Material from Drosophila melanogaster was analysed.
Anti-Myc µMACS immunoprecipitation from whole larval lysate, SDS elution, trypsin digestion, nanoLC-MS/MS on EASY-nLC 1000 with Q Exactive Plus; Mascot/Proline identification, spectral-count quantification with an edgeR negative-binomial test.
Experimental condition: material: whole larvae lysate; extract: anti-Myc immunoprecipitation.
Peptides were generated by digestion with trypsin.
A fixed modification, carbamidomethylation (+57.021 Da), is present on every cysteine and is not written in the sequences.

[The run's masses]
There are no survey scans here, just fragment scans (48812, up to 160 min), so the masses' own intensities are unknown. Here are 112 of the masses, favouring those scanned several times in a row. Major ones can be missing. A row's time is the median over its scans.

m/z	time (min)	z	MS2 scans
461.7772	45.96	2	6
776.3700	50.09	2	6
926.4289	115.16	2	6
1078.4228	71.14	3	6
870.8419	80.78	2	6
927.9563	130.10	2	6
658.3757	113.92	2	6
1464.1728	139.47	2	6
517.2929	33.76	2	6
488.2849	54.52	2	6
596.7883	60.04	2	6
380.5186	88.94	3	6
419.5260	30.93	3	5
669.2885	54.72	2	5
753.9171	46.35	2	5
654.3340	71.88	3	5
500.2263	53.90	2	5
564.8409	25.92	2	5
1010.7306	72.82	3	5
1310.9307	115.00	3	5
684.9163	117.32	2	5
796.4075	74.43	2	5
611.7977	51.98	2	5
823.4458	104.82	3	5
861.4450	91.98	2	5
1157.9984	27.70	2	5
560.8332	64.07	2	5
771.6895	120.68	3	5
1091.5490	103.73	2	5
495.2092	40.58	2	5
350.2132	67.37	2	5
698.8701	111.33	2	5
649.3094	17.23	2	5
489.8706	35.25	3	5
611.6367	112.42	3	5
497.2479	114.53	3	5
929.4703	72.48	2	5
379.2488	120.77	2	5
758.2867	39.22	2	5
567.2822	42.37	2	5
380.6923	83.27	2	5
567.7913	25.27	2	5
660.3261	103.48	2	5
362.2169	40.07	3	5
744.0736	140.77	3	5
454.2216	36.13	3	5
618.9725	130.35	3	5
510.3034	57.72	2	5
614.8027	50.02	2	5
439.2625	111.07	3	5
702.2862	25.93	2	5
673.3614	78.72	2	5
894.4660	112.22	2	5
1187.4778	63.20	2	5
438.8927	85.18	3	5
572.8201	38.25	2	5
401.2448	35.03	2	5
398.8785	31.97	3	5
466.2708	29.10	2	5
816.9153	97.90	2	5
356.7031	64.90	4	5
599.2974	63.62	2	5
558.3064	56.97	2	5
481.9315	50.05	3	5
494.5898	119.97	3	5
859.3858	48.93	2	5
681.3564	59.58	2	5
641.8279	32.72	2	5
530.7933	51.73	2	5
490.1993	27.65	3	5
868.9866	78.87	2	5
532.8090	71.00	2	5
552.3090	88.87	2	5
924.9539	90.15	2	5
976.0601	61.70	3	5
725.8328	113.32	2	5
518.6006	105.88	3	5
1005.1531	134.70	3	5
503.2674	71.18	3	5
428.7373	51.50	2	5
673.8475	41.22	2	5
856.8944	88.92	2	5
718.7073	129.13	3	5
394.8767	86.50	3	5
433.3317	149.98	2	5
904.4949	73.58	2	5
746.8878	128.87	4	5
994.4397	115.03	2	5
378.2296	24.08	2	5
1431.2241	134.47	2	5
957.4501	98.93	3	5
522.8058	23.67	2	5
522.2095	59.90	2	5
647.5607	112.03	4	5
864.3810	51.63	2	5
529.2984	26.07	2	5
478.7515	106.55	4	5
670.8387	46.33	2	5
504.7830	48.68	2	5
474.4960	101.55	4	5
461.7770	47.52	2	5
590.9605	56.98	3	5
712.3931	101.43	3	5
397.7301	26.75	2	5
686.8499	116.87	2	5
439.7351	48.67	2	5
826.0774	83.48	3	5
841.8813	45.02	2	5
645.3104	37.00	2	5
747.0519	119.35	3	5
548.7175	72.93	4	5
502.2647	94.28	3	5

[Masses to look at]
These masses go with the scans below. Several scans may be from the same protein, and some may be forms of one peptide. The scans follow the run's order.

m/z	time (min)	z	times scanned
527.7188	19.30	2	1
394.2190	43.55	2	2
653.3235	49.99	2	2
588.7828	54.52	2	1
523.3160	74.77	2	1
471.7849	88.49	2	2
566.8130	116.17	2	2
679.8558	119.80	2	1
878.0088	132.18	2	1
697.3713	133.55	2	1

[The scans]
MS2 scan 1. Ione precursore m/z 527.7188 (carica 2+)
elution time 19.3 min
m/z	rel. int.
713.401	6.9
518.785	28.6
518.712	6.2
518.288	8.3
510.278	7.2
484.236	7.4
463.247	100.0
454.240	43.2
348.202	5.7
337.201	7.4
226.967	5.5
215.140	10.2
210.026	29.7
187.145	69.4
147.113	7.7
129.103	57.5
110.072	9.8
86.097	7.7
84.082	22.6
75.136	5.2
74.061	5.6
Peak identities: none made
Suggested sequence: not identified

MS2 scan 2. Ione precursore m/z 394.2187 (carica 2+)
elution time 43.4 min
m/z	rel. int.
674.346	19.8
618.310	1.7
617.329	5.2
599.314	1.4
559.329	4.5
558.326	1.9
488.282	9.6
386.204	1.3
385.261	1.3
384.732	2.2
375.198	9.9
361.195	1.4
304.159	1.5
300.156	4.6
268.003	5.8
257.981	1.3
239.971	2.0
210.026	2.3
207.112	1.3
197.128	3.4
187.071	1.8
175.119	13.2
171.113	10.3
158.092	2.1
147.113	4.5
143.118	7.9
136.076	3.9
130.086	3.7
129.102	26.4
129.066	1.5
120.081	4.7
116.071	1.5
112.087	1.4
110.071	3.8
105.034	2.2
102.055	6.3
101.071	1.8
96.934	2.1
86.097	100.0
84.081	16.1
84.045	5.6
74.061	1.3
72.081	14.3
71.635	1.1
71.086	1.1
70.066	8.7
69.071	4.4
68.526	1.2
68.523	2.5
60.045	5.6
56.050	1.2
Peak identities: [(86.097, "immonium L/I"), (674.346, "y6"), (175.119, "y1"), (171.113, "b2"), (375.198, "y3"), (488.282, "y4"), (143.118, "a2"), (102.055, "immonium E"), (84.045, "immonium E-H2O"), (617.329, "y5"), (300.156, "b3"), (158.092, "y1-NH3"), (187.071, "int GE"), (304.159, "y2"), (112.087, "immonium R-NH3"), (599.314, "y5-H2O")]
Suggested sequence: IGELAER, probability 99%

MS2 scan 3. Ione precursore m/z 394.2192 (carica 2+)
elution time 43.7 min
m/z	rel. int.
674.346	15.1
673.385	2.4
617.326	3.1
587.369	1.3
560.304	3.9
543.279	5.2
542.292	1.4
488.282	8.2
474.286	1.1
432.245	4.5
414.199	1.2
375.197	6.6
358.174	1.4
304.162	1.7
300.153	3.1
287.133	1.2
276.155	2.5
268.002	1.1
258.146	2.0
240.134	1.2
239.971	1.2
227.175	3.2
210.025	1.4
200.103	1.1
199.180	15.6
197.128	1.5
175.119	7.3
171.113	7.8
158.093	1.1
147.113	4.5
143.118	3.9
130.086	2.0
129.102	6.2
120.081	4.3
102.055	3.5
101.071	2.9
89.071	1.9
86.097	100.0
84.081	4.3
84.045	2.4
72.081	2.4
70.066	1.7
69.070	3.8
The same precursor as scan 2 and at about the same time. Shared peaks include that scan's b2, b3, y1, y2, y3, y4, y5 and y6.
Peak identities: [(86.097, "immonium L/I"), (674.346, "y6"), (488.282, "y4"), (171.113, "b2"), (175.119, "y1"), (375.197, "y3"), (143.118, "a2"), (102.055, "immonium E"), (300.153, "b3"), (617.326, "y5"), (84.045, "immonium E-H2O"), (304.162, "y2"), (358.174, "y3-NH3"), (287.133, "y2-NH3"), (158.093, "y1-NH3")]
Suggested sequence: IGELAER, probability 99%

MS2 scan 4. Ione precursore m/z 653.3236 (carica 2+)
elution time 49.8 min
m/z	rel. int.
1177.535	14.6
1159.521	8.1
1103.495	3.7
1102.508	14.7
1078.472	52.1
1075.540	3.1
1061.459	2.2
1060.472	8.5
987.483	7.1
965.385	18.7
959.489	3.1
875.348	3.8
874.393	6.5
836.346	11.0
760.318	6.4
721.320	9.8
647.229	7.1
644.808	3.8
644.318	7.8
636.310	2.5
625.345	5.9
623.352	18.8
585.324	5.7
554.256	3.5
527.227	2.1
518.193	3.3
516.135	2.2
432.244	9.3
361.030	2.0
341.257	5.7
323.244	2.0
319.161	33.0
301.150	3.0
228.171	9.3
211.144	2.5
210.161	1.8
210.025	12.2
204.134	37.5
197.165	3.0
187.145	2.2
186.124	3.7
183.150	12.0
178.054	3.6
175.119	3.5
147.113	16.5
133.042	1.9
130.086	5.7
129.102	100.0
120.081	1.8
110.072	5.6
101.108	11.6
Peak identities: [(129.102, "y1-H2O"), (1078.472, "y9"), (204.134, "y2"), (319.161, "y3"), (965.385, "y8"), (147.113, "y1"), (1102.508, "b9"), (1177.535, "y10"), (101.108, "a1"), (836.346, "y7"), (721.320, "y6"), (432.244, "y4"), (228.171, "b2"), (1060.472, "y9-H2O"), (1159.521, "b10"), (644.318, "precursor-H2O²⁺"), (987.483, "b8"), (874.393, "b7"), (130.086, "y1-NH3"), (585.324, "b5"), (341.257, "b3"), (644.808, "precursor-NH3²⁺"), (186.124, "y2-H2O"), (518.193, "int LEDC"), (959.489, "a8"), (301.150, "y3-H2O"), (211.144, "b2-NH3"), (323.244, "b3-H2O"), (133.042, "immonium C(cam)"), (210.161, "b2-H2O")]
Suggested sequence: KVLEDCEIN(deam)GK, probability 99%

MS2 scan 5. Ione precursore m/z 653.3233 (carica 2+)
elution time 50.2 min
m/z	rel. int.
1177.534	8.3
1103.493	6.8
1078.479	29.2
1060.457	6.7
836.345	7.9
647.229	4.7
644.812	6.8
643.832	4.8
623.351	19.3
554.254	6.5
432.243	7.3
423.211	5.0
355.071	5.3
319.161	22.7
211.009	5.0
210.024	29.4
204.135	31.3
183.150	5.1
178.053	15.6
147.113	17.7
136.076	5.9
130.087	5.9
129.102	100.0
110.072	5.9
The same precursor as scan 4 and at about the same time. Shared peaks include that scan's y1, y2, y3, y4, y7, y9 and y10.
Peak identities: [(129.102, "y1-H2O"), (204.135, "y2"), (1078.479, "y9"), (319.161, "y3"), (147.113, "y1"), (1177.534, "y10"), (836.345, "y7"), (432.243, "y4"), (644.812, "precursor-NH3²⁺"), (1060.457, "y9-H2O"), (130.087, "y1-NH3")]
Suggested sequence: KVLEDCEIN(deam)GK, probability 99%

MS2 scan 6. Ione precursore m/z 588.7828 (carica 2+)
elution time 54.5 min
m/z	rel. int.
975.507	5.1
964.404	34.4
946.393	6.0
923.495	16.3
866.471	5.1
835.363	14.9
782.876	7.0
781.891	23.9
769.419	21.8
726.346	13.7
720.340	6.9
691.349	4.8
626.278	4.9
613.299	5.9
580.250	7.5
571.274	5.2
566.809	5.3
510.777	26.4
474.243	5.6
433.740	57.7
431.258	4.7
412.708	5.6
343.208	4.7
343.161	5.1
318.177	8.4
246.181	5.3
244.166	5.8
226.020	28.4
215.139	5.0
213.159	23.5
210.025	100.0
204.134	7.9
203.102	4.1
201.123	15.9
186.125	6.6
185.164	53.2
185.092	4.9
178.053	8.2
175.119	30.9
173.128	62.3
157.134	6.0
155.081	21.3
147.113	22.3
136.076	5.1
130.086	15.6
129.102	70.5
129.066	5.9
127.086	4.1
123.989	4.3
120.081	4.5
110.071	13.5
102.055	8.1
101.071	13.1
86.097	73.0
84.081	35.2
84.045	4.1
Peak identities: [(86.097, "immonium L/I"), (129.102, "y1-H2O"), (185.164, "a2"), (84.081, "immonium K-NH3"), (964.404, "y8"), (213.159, "b2"), (147.113, "y1"), (130.086, "y1-NH3"), (835.363, "y7"), (318.177, "y3"), (102.055, "immonium E"), (204.134, "y2"), (720.340, "y6"), (186.125, "y2-H2O"), (946.393, "y8-H2O"), (431.258, "y4"), (84.045, "immonium E-H2O")]
Suggested sequence: VLEDCEINGK, probability 99%

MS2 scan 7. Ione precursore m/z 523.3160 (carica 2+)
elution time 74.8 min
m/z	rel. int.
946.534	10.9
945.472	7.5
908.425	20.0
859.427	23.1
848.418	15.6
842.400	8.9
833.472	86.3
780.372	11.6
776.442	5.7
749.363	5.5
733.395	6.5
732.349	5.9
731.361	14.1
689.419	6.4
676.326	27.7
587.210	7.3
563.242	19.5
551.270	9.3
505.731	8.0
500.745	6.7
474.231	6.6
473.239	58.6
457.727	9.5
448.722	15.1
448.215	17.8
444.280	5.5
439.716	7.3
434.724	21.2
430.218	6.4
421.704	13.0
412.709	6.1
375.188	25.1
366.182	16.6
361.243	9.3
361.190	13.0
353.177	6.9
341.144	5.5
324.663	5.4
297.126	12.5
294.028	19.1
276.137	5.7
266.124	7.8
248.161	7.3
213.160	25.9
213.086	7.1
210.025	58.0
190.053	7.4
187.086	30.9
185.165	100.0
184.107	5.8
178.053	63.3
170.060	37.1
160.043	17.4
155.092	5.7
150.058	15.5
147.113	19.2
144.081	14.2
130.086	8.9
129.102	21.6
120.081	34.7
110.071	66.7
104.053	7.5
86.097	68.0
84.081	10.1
Peak identities: [(185.165, "a2"), (833.472, "y8"), (86.097, "immonium L/I"), (213.160, "b2"), (129.102, "y1-H2O"), (147.113, "y1"), (84.081, "immonium K-NH3"), (361.243, "y3"), (130.086, "y1-NH3"), (248.161, "y2"), (689.419, "y6")]
Suggested sequence: VLGSSQLLTK, probability 99%

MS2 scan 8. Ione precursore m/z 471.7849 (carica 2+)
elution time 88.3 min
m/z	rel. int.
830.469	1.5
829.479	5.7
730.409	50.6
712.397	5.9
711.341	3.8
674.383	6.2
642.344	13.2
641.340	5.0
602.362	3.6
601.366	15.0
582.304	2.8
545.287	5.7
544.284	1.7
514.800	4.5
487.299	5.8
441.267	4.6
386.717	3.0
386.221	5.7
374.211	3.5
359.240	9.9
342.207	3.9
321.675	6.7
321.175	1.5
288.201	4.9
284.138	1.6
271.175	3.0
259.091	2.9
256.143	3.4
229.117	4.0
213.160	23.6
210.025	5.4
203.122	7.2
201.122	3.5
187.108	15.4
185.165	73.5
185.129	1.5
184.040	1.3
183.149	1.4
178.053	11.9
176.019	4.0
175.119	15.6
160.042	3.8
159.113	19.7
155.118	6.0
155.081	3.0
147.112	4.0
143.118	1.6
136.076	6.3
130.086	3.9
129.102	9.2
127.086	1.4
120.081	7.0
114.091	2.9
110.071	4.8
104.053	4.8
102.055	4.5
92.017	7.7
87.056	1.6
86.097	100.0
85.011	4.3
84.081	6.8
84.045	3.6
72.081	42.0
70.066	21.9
Peak identities: [(86.097, "immonium L/I"), (185.165, "a2"), (730.409, "y6"), (72.081, "immonium V"), (213.160, "b2"), (175.119, "y1"), (601.366, "y5"), (359.240, "y3"), (712.397, "y6-H2O"), (829.479, "y7"), (288.201, "y2"), (102.055, "immonium E"), (229.117, "int VE"), (84.045, "immonium E-H2O"), (201.122, "int VE-CO"), (271.175, "y2-NH3"), (259.091, "int EE"), (185.129, "int LA")]
Suggested sequence: LVEELALR, probability 99%

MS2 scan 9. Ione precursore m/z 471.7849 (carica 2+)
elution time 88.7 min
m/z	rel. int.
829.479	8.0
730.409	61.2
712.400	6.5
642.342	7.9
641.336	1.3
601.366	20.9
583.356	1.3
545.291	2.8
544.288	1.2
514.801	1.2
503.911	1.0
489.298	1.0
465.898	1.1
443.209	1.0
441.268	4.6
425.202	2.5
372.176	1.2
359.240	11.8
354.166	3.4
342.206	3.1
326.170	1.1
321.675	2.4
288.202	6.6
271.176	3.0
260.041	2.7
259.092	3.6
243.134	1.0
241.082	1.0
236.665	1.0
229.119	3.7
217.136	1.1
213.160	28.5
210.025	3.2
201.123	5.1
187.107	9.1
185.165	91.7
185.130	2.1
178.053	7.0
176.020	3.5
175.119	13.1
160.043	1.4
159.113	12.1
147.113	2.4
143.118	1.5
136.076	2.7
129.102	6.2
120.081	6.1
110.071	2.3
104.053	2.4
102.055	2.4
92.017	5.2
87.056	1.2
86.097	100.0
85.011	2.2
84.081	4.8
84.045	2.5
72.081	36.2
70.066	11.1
Same precursor as scan 8 and at about the same time. The peaks in common include that scan's b2, y1, y2, y3, y5, y6 and y7.
Peak identities: [(86.097, "immonium L/I"), (185.165, "a2"), (730.409, "y6"), (72.081, "immonium V"), (213.160, "b2"), (601.366, "y5"), (175.119, "y1"), (359.240, "y3"), (829.479, "y7"), (288.202, "y2"), (712.400, "y6-H2O"), (201.123, "int VE-CO"), (229.119, "int VE"), (259.092, "int EE"), (354.166, "int EEL-H2O"), (342.206, "b3"), (271.176, "y2-NH3"), (84.045, "immonium E-H2O"), (102.055, "immonium E"), (185.130, "int LA"), (583.356, "y5-H2O"), (372.176, "int EEL"), (241.082, "int EE-H2O"), (236.665, "y4²⁺"), (243.134, "int EL")]
Suggested sequence: LVEELALR, probability 99%

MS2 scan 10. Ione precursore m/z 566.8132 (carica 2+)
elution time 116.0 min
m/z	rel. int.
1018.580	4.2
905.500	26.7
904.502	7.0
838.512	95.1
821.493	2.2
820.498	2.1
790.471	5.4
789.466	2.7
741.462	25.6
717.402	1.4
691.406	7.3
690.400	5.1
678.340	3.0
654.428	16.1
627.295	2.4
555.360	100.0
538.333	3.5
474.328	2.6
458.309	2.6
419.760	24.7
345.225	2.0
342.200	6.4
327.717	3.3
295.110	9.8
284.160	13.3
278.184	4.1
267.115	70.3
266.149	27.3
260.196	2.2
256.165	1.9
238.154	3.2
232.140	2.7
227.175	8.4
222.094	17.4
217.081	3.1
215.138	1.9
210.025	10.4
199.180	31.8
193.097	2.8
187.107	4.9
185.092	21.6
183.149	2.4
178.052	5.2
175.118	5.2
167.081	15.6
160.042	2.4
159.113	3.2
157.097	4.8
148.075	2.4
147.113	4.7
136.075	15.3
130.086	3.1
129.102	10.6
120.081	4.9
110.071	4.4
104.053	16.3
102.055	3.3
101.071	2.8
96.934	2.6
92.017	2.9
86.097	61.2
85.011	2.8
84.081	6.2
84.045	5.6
Peak identities: [(555.360, "y5"), (838.512, "y8"), (267.115, "a2"), (86.097, "immonium L/I"), (266.149, "int PSV-H2O"), (741.462, "y7"), (419.760, "y8²⁺"), (185.092, "int PS"), (104.053, "immonium M"), (654.428, "y6"), (167.081, "int PS-H2O"), (136.075, "immonium Y"), (284.160, "int PSV"), (295.110, "b2"), (175.118, "y1"), (187.107, "int SV"), (157.097, "int PS-CO"), (278.184, "y5²⁺"), (538.333, "y5-NH3"), (327.717, "y6²⁺"), (159.113, "int SV-CO"), (232.140, "y2"), (458.309, "y4"), (821.493, "y8-NH3"), (820.498, "y8-H2O"), (345.225, "y3")]
Suggested sequence: MYPSVPLLGR, probability 99%
Likely interfering peptide: LLDVSETLLK (2+, m/z 565.84): y1 147.113, b2 227.175, y2 260.196, b3 342.200, y4 474.328, y6 690.400, y7 789.466, y8 904.502

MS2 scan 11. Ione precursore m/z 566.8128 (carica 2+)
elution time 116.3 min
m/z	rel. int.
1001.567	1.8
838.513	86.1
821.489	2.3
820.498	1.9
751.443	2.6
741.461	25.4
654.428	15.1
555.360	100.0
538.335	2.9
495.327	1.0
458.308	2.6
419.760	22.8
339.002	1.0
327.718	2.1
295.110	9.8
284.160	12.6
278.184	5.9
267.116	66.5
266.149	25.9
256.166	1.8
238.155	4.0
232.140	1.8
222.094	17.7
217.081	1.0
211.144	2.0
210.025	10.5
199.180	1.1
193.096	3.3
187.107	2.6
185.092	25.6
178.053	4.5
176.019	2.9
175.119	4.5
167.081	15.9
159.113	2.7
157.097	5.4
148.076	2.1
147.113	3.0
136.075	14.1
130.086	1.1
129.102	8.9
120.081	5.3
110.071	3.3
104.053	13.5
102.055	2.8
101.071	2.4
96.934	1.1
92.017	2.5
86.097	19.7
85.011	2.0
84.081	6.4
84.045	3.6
The same precursor as scan 10 and at about the same time. Recurring here: scan 10's y4, y5, y5²⁺, y6, y6²⁺, y7, y8 and y8²⁺.
Peak identities: [(555.360, "y5"), (838.513, "y8"), (267.116, "a2"), (266.149, "int PSV-H2O"), (185.092, "int PS"), (741.461, "y7"), (419.760, "y8²⁺"), (86.097, "immonium L/I"), (167.081, "int PS-H2O"), (654.428, "y6"), (136.075, "immonium Y"), (104.053, "immonium M"), (284.160, "int PSV"), (295.110, "b2"), (278.184, "y5²⁺"), (157.097, "int PS-CO"), (175.119, "y1"), (538.335, "y5-NH3"), (159.113, "int SV-CO"), (458.308, "y4"), (187.107, "int SV"), (821.489, "y8-NH3"), (327.718, "y6²⁺"), (211.144, "int PL"), (820.498, "y8-H2O"), (232.140, "y2")]
Suggested sequence: MYPSVPLLGR, probability 99%

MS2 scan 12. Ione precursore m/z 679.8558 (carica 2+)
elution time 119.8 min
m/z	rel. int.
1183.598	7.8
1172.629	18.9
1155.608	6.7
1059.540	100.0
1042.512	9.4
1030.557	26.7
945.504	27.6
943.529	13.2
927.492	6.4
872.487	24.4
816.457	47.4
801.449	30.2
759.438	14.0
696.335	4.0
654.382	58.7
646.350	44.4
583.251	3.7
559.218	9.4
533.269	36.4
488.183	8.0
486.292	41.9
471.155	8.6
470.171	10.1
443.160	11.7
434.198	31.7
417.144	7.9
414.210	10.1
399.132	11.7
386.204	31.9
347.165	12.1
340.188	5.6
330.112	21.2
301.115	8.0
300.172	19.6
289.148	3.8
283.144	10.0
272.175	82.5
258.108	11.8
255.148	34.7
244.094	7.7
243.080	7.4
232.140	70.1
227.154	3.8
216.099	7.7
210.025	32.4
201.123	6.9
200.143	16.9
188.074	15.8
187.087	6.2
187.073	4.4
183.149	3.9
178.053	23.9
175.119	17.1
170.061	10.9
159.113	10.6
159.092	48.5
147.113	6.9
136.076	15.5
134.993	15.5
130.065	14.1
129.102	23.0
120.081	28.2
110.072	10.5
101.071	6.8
Peak identities: [(1059.540, "y10"), (272.175, "a2"), (232.140, "y2"), (159.092, "immonium W"), (816.457, "y8"), (646.350, "y6"), (533.269, "y5"), (434.198, "y4"), (945.504, "y9"), (300.172, "b2"), (1172.629, "y11"), (175.119, "y1"), (759.438, "y7"), (347.165, "y3"), (414.210, "b3"), (1042.512, "y10-NH3"), (301.115, "int NEG"), (216.099, "int NE-CO"), (244.094, "int NE"), (1155.608, "y11-NH3"), (927.492, "y9-H2O"), (187.073, "int EG"), (696.335, "b6-NH3"), (583.251, "b5-NH3")]
Suggested sequence: WLNEGLLVSN(deam)GR, probability 99%

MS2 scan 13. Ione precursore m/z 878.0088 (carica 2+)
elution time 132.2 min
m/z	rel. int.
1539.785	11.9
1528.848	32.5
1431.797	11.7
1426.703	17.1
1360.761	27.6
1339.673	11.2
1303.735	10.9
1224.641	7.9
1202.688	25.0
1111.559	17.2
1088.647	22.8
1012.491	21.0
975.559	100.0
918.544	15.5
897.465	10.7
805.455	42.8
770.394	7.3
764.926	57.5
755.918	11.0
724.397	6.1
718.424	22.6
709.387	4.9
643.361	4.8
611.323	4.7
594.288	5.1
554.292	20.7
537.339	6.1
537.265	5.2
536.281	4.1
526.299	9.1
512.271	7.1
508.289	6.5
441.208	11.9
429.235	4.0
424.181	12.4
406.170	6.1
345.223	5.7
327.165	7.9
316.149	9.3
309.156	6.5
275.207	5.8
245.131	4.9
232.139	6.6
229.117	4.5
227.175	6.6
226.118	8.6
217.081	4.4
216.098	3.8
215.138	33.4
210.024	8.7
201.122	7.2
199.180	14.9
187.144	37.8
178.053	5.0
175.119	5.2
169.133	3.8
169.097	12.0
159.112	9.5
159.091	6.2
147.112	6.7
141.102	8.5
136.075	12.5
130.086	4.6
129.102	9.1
Peak identities: [(975.559, "y9"), (764.926, "y15²⁺"), (805.455, "y7"), (1528.848, "y15"), (1360.761, "y13"), (1202.688, "y11"), (1088.647, "y10"), (718.424, "y6"), (554.292, "int PAGTNI"), (918.544, "y8"), (199.180, "a2"), (136.075, "immonium Y"), (169.097, "int PA"), (441.208, "int PAGTN"), (1431.797, "y14"), (755.918, "y15-H2O²⁺"), (1303.735, "y12"), (226.118, "int PAG"), (141.102, "int PA-CO"), (327.165, "int PAGT"), (201.122, "int IS"), (232.139, "y2"), (227.175, "b2"), (508.289, "y4"), (345.223, "y3"), (175.119, "y1"), (643.361, "y12-H2O²⁺"), (216.098, "int TN")]
Suggested sequence: LIPAGTNIGISPLYLGR, probability 99%

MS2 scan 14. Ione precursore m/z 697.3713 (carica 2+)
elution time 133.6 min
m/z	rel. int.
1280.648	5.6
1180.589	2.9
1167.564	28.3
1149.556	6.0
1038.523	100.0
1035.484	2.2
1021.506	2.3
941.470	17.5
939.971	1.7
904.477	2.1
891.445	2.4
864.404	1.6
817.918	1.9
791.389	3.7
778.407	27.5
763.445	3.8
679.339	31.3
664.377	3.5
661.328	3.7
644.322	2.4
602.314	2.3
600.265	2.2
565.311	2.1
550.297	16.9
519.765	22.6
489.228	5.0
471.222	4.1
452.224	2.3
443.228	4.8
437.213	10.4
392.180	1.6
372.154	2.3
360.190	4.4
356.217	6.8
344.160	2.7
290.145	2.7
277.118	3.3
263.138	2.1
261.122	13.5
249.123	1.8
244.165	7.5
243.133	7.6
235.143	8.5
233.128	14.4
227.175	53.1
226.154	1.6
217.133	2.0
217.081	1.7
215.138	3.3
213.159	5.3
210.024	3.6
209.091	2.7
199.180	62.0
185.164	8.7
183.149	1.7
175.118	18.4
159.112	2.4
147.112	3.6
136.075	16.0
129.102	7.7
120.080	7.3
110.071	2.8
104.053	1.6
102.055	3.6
Peak identities: [(1038.523, "y8"), (199.180, "a2"), (227.175, "b2"), (679.339, "y5"), (1167.564, "y9"), (778.407, "y6"), (519.765, "y8²⁺"), (175.118, "y1"), (941.470, "y7"), (550.297, "y4"), (136.075, "immonium Y"), (233.128, "int PY-CO"), (261.122, "int PY"), (437.213, "y3"), (235.143, "int YV-CO"), (243.133, "int LE"), (120.080, "immonium F"), (356.217, "b3"), (1149.556, "y9-H2O"), (1280.648, "y10"), (360.190, "int PYV"), (661.328, "y5-H2O"), (102.055, "immonium E"), (215.138, "int LE-CO"), (290.145, "y2"), (602.314, "int PYVEI"), (263.138, "int YV"), (392.180, "int YVE")]
Suggested sequence: ILEPYVEIFDR, probability 99%
Likely interfering peptide: SINHIVVPMSAEDEKVLNDGMAGMVK (4+, m/z 696.85): y1 147.112, b4 452.224, b5 565.311, b6 664.377, b7 763.445

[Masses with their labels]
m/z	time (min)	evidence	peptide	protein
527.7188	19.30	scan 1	unlabelled	-
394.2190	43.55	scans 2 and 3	IGELAER	Cyp4d1 (or a close relative)
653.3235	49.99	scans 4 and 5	KVLEDCEIN(deam)GK	Cyp4d1 (or a close relative)
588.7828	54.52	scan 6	VLEDCEINGK	Cyp4d1 (or a close relative)
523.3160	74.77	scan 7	VLGSSQLLTK	Cyp4d1 (or a close relative)
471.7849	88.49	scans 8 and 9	LVEELALR	Cyp4d1 (or a close relative)
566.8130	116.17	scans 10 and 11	MYPSVPLLGR	Cyp4d1 (or a close relative)
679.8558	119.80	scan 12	WLNEGLLVSN(deam)GR	Cyp4d1 (or a close relative)
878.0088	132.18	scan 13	LIPAGTNIGISPLYLGR	Cyp4d1 (or a close relative)
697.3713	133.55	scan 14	ILEPYVEIFDR	Cyp4d1 (or a close relative)

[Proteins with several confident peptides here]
- Scans 2, 3, 4, 5, 6, 7, 8, 9, 10, 11, 12, 13 and 14: 9 peptides of Isoform Short of Cytochrome P450 4d1 (Cyp4d1, P33269-2). These scans cover residues 55-61, 87-96, 106-117, 134-144, 149-156 and 370-407 of its 503 residues. Each could also come from a close relative.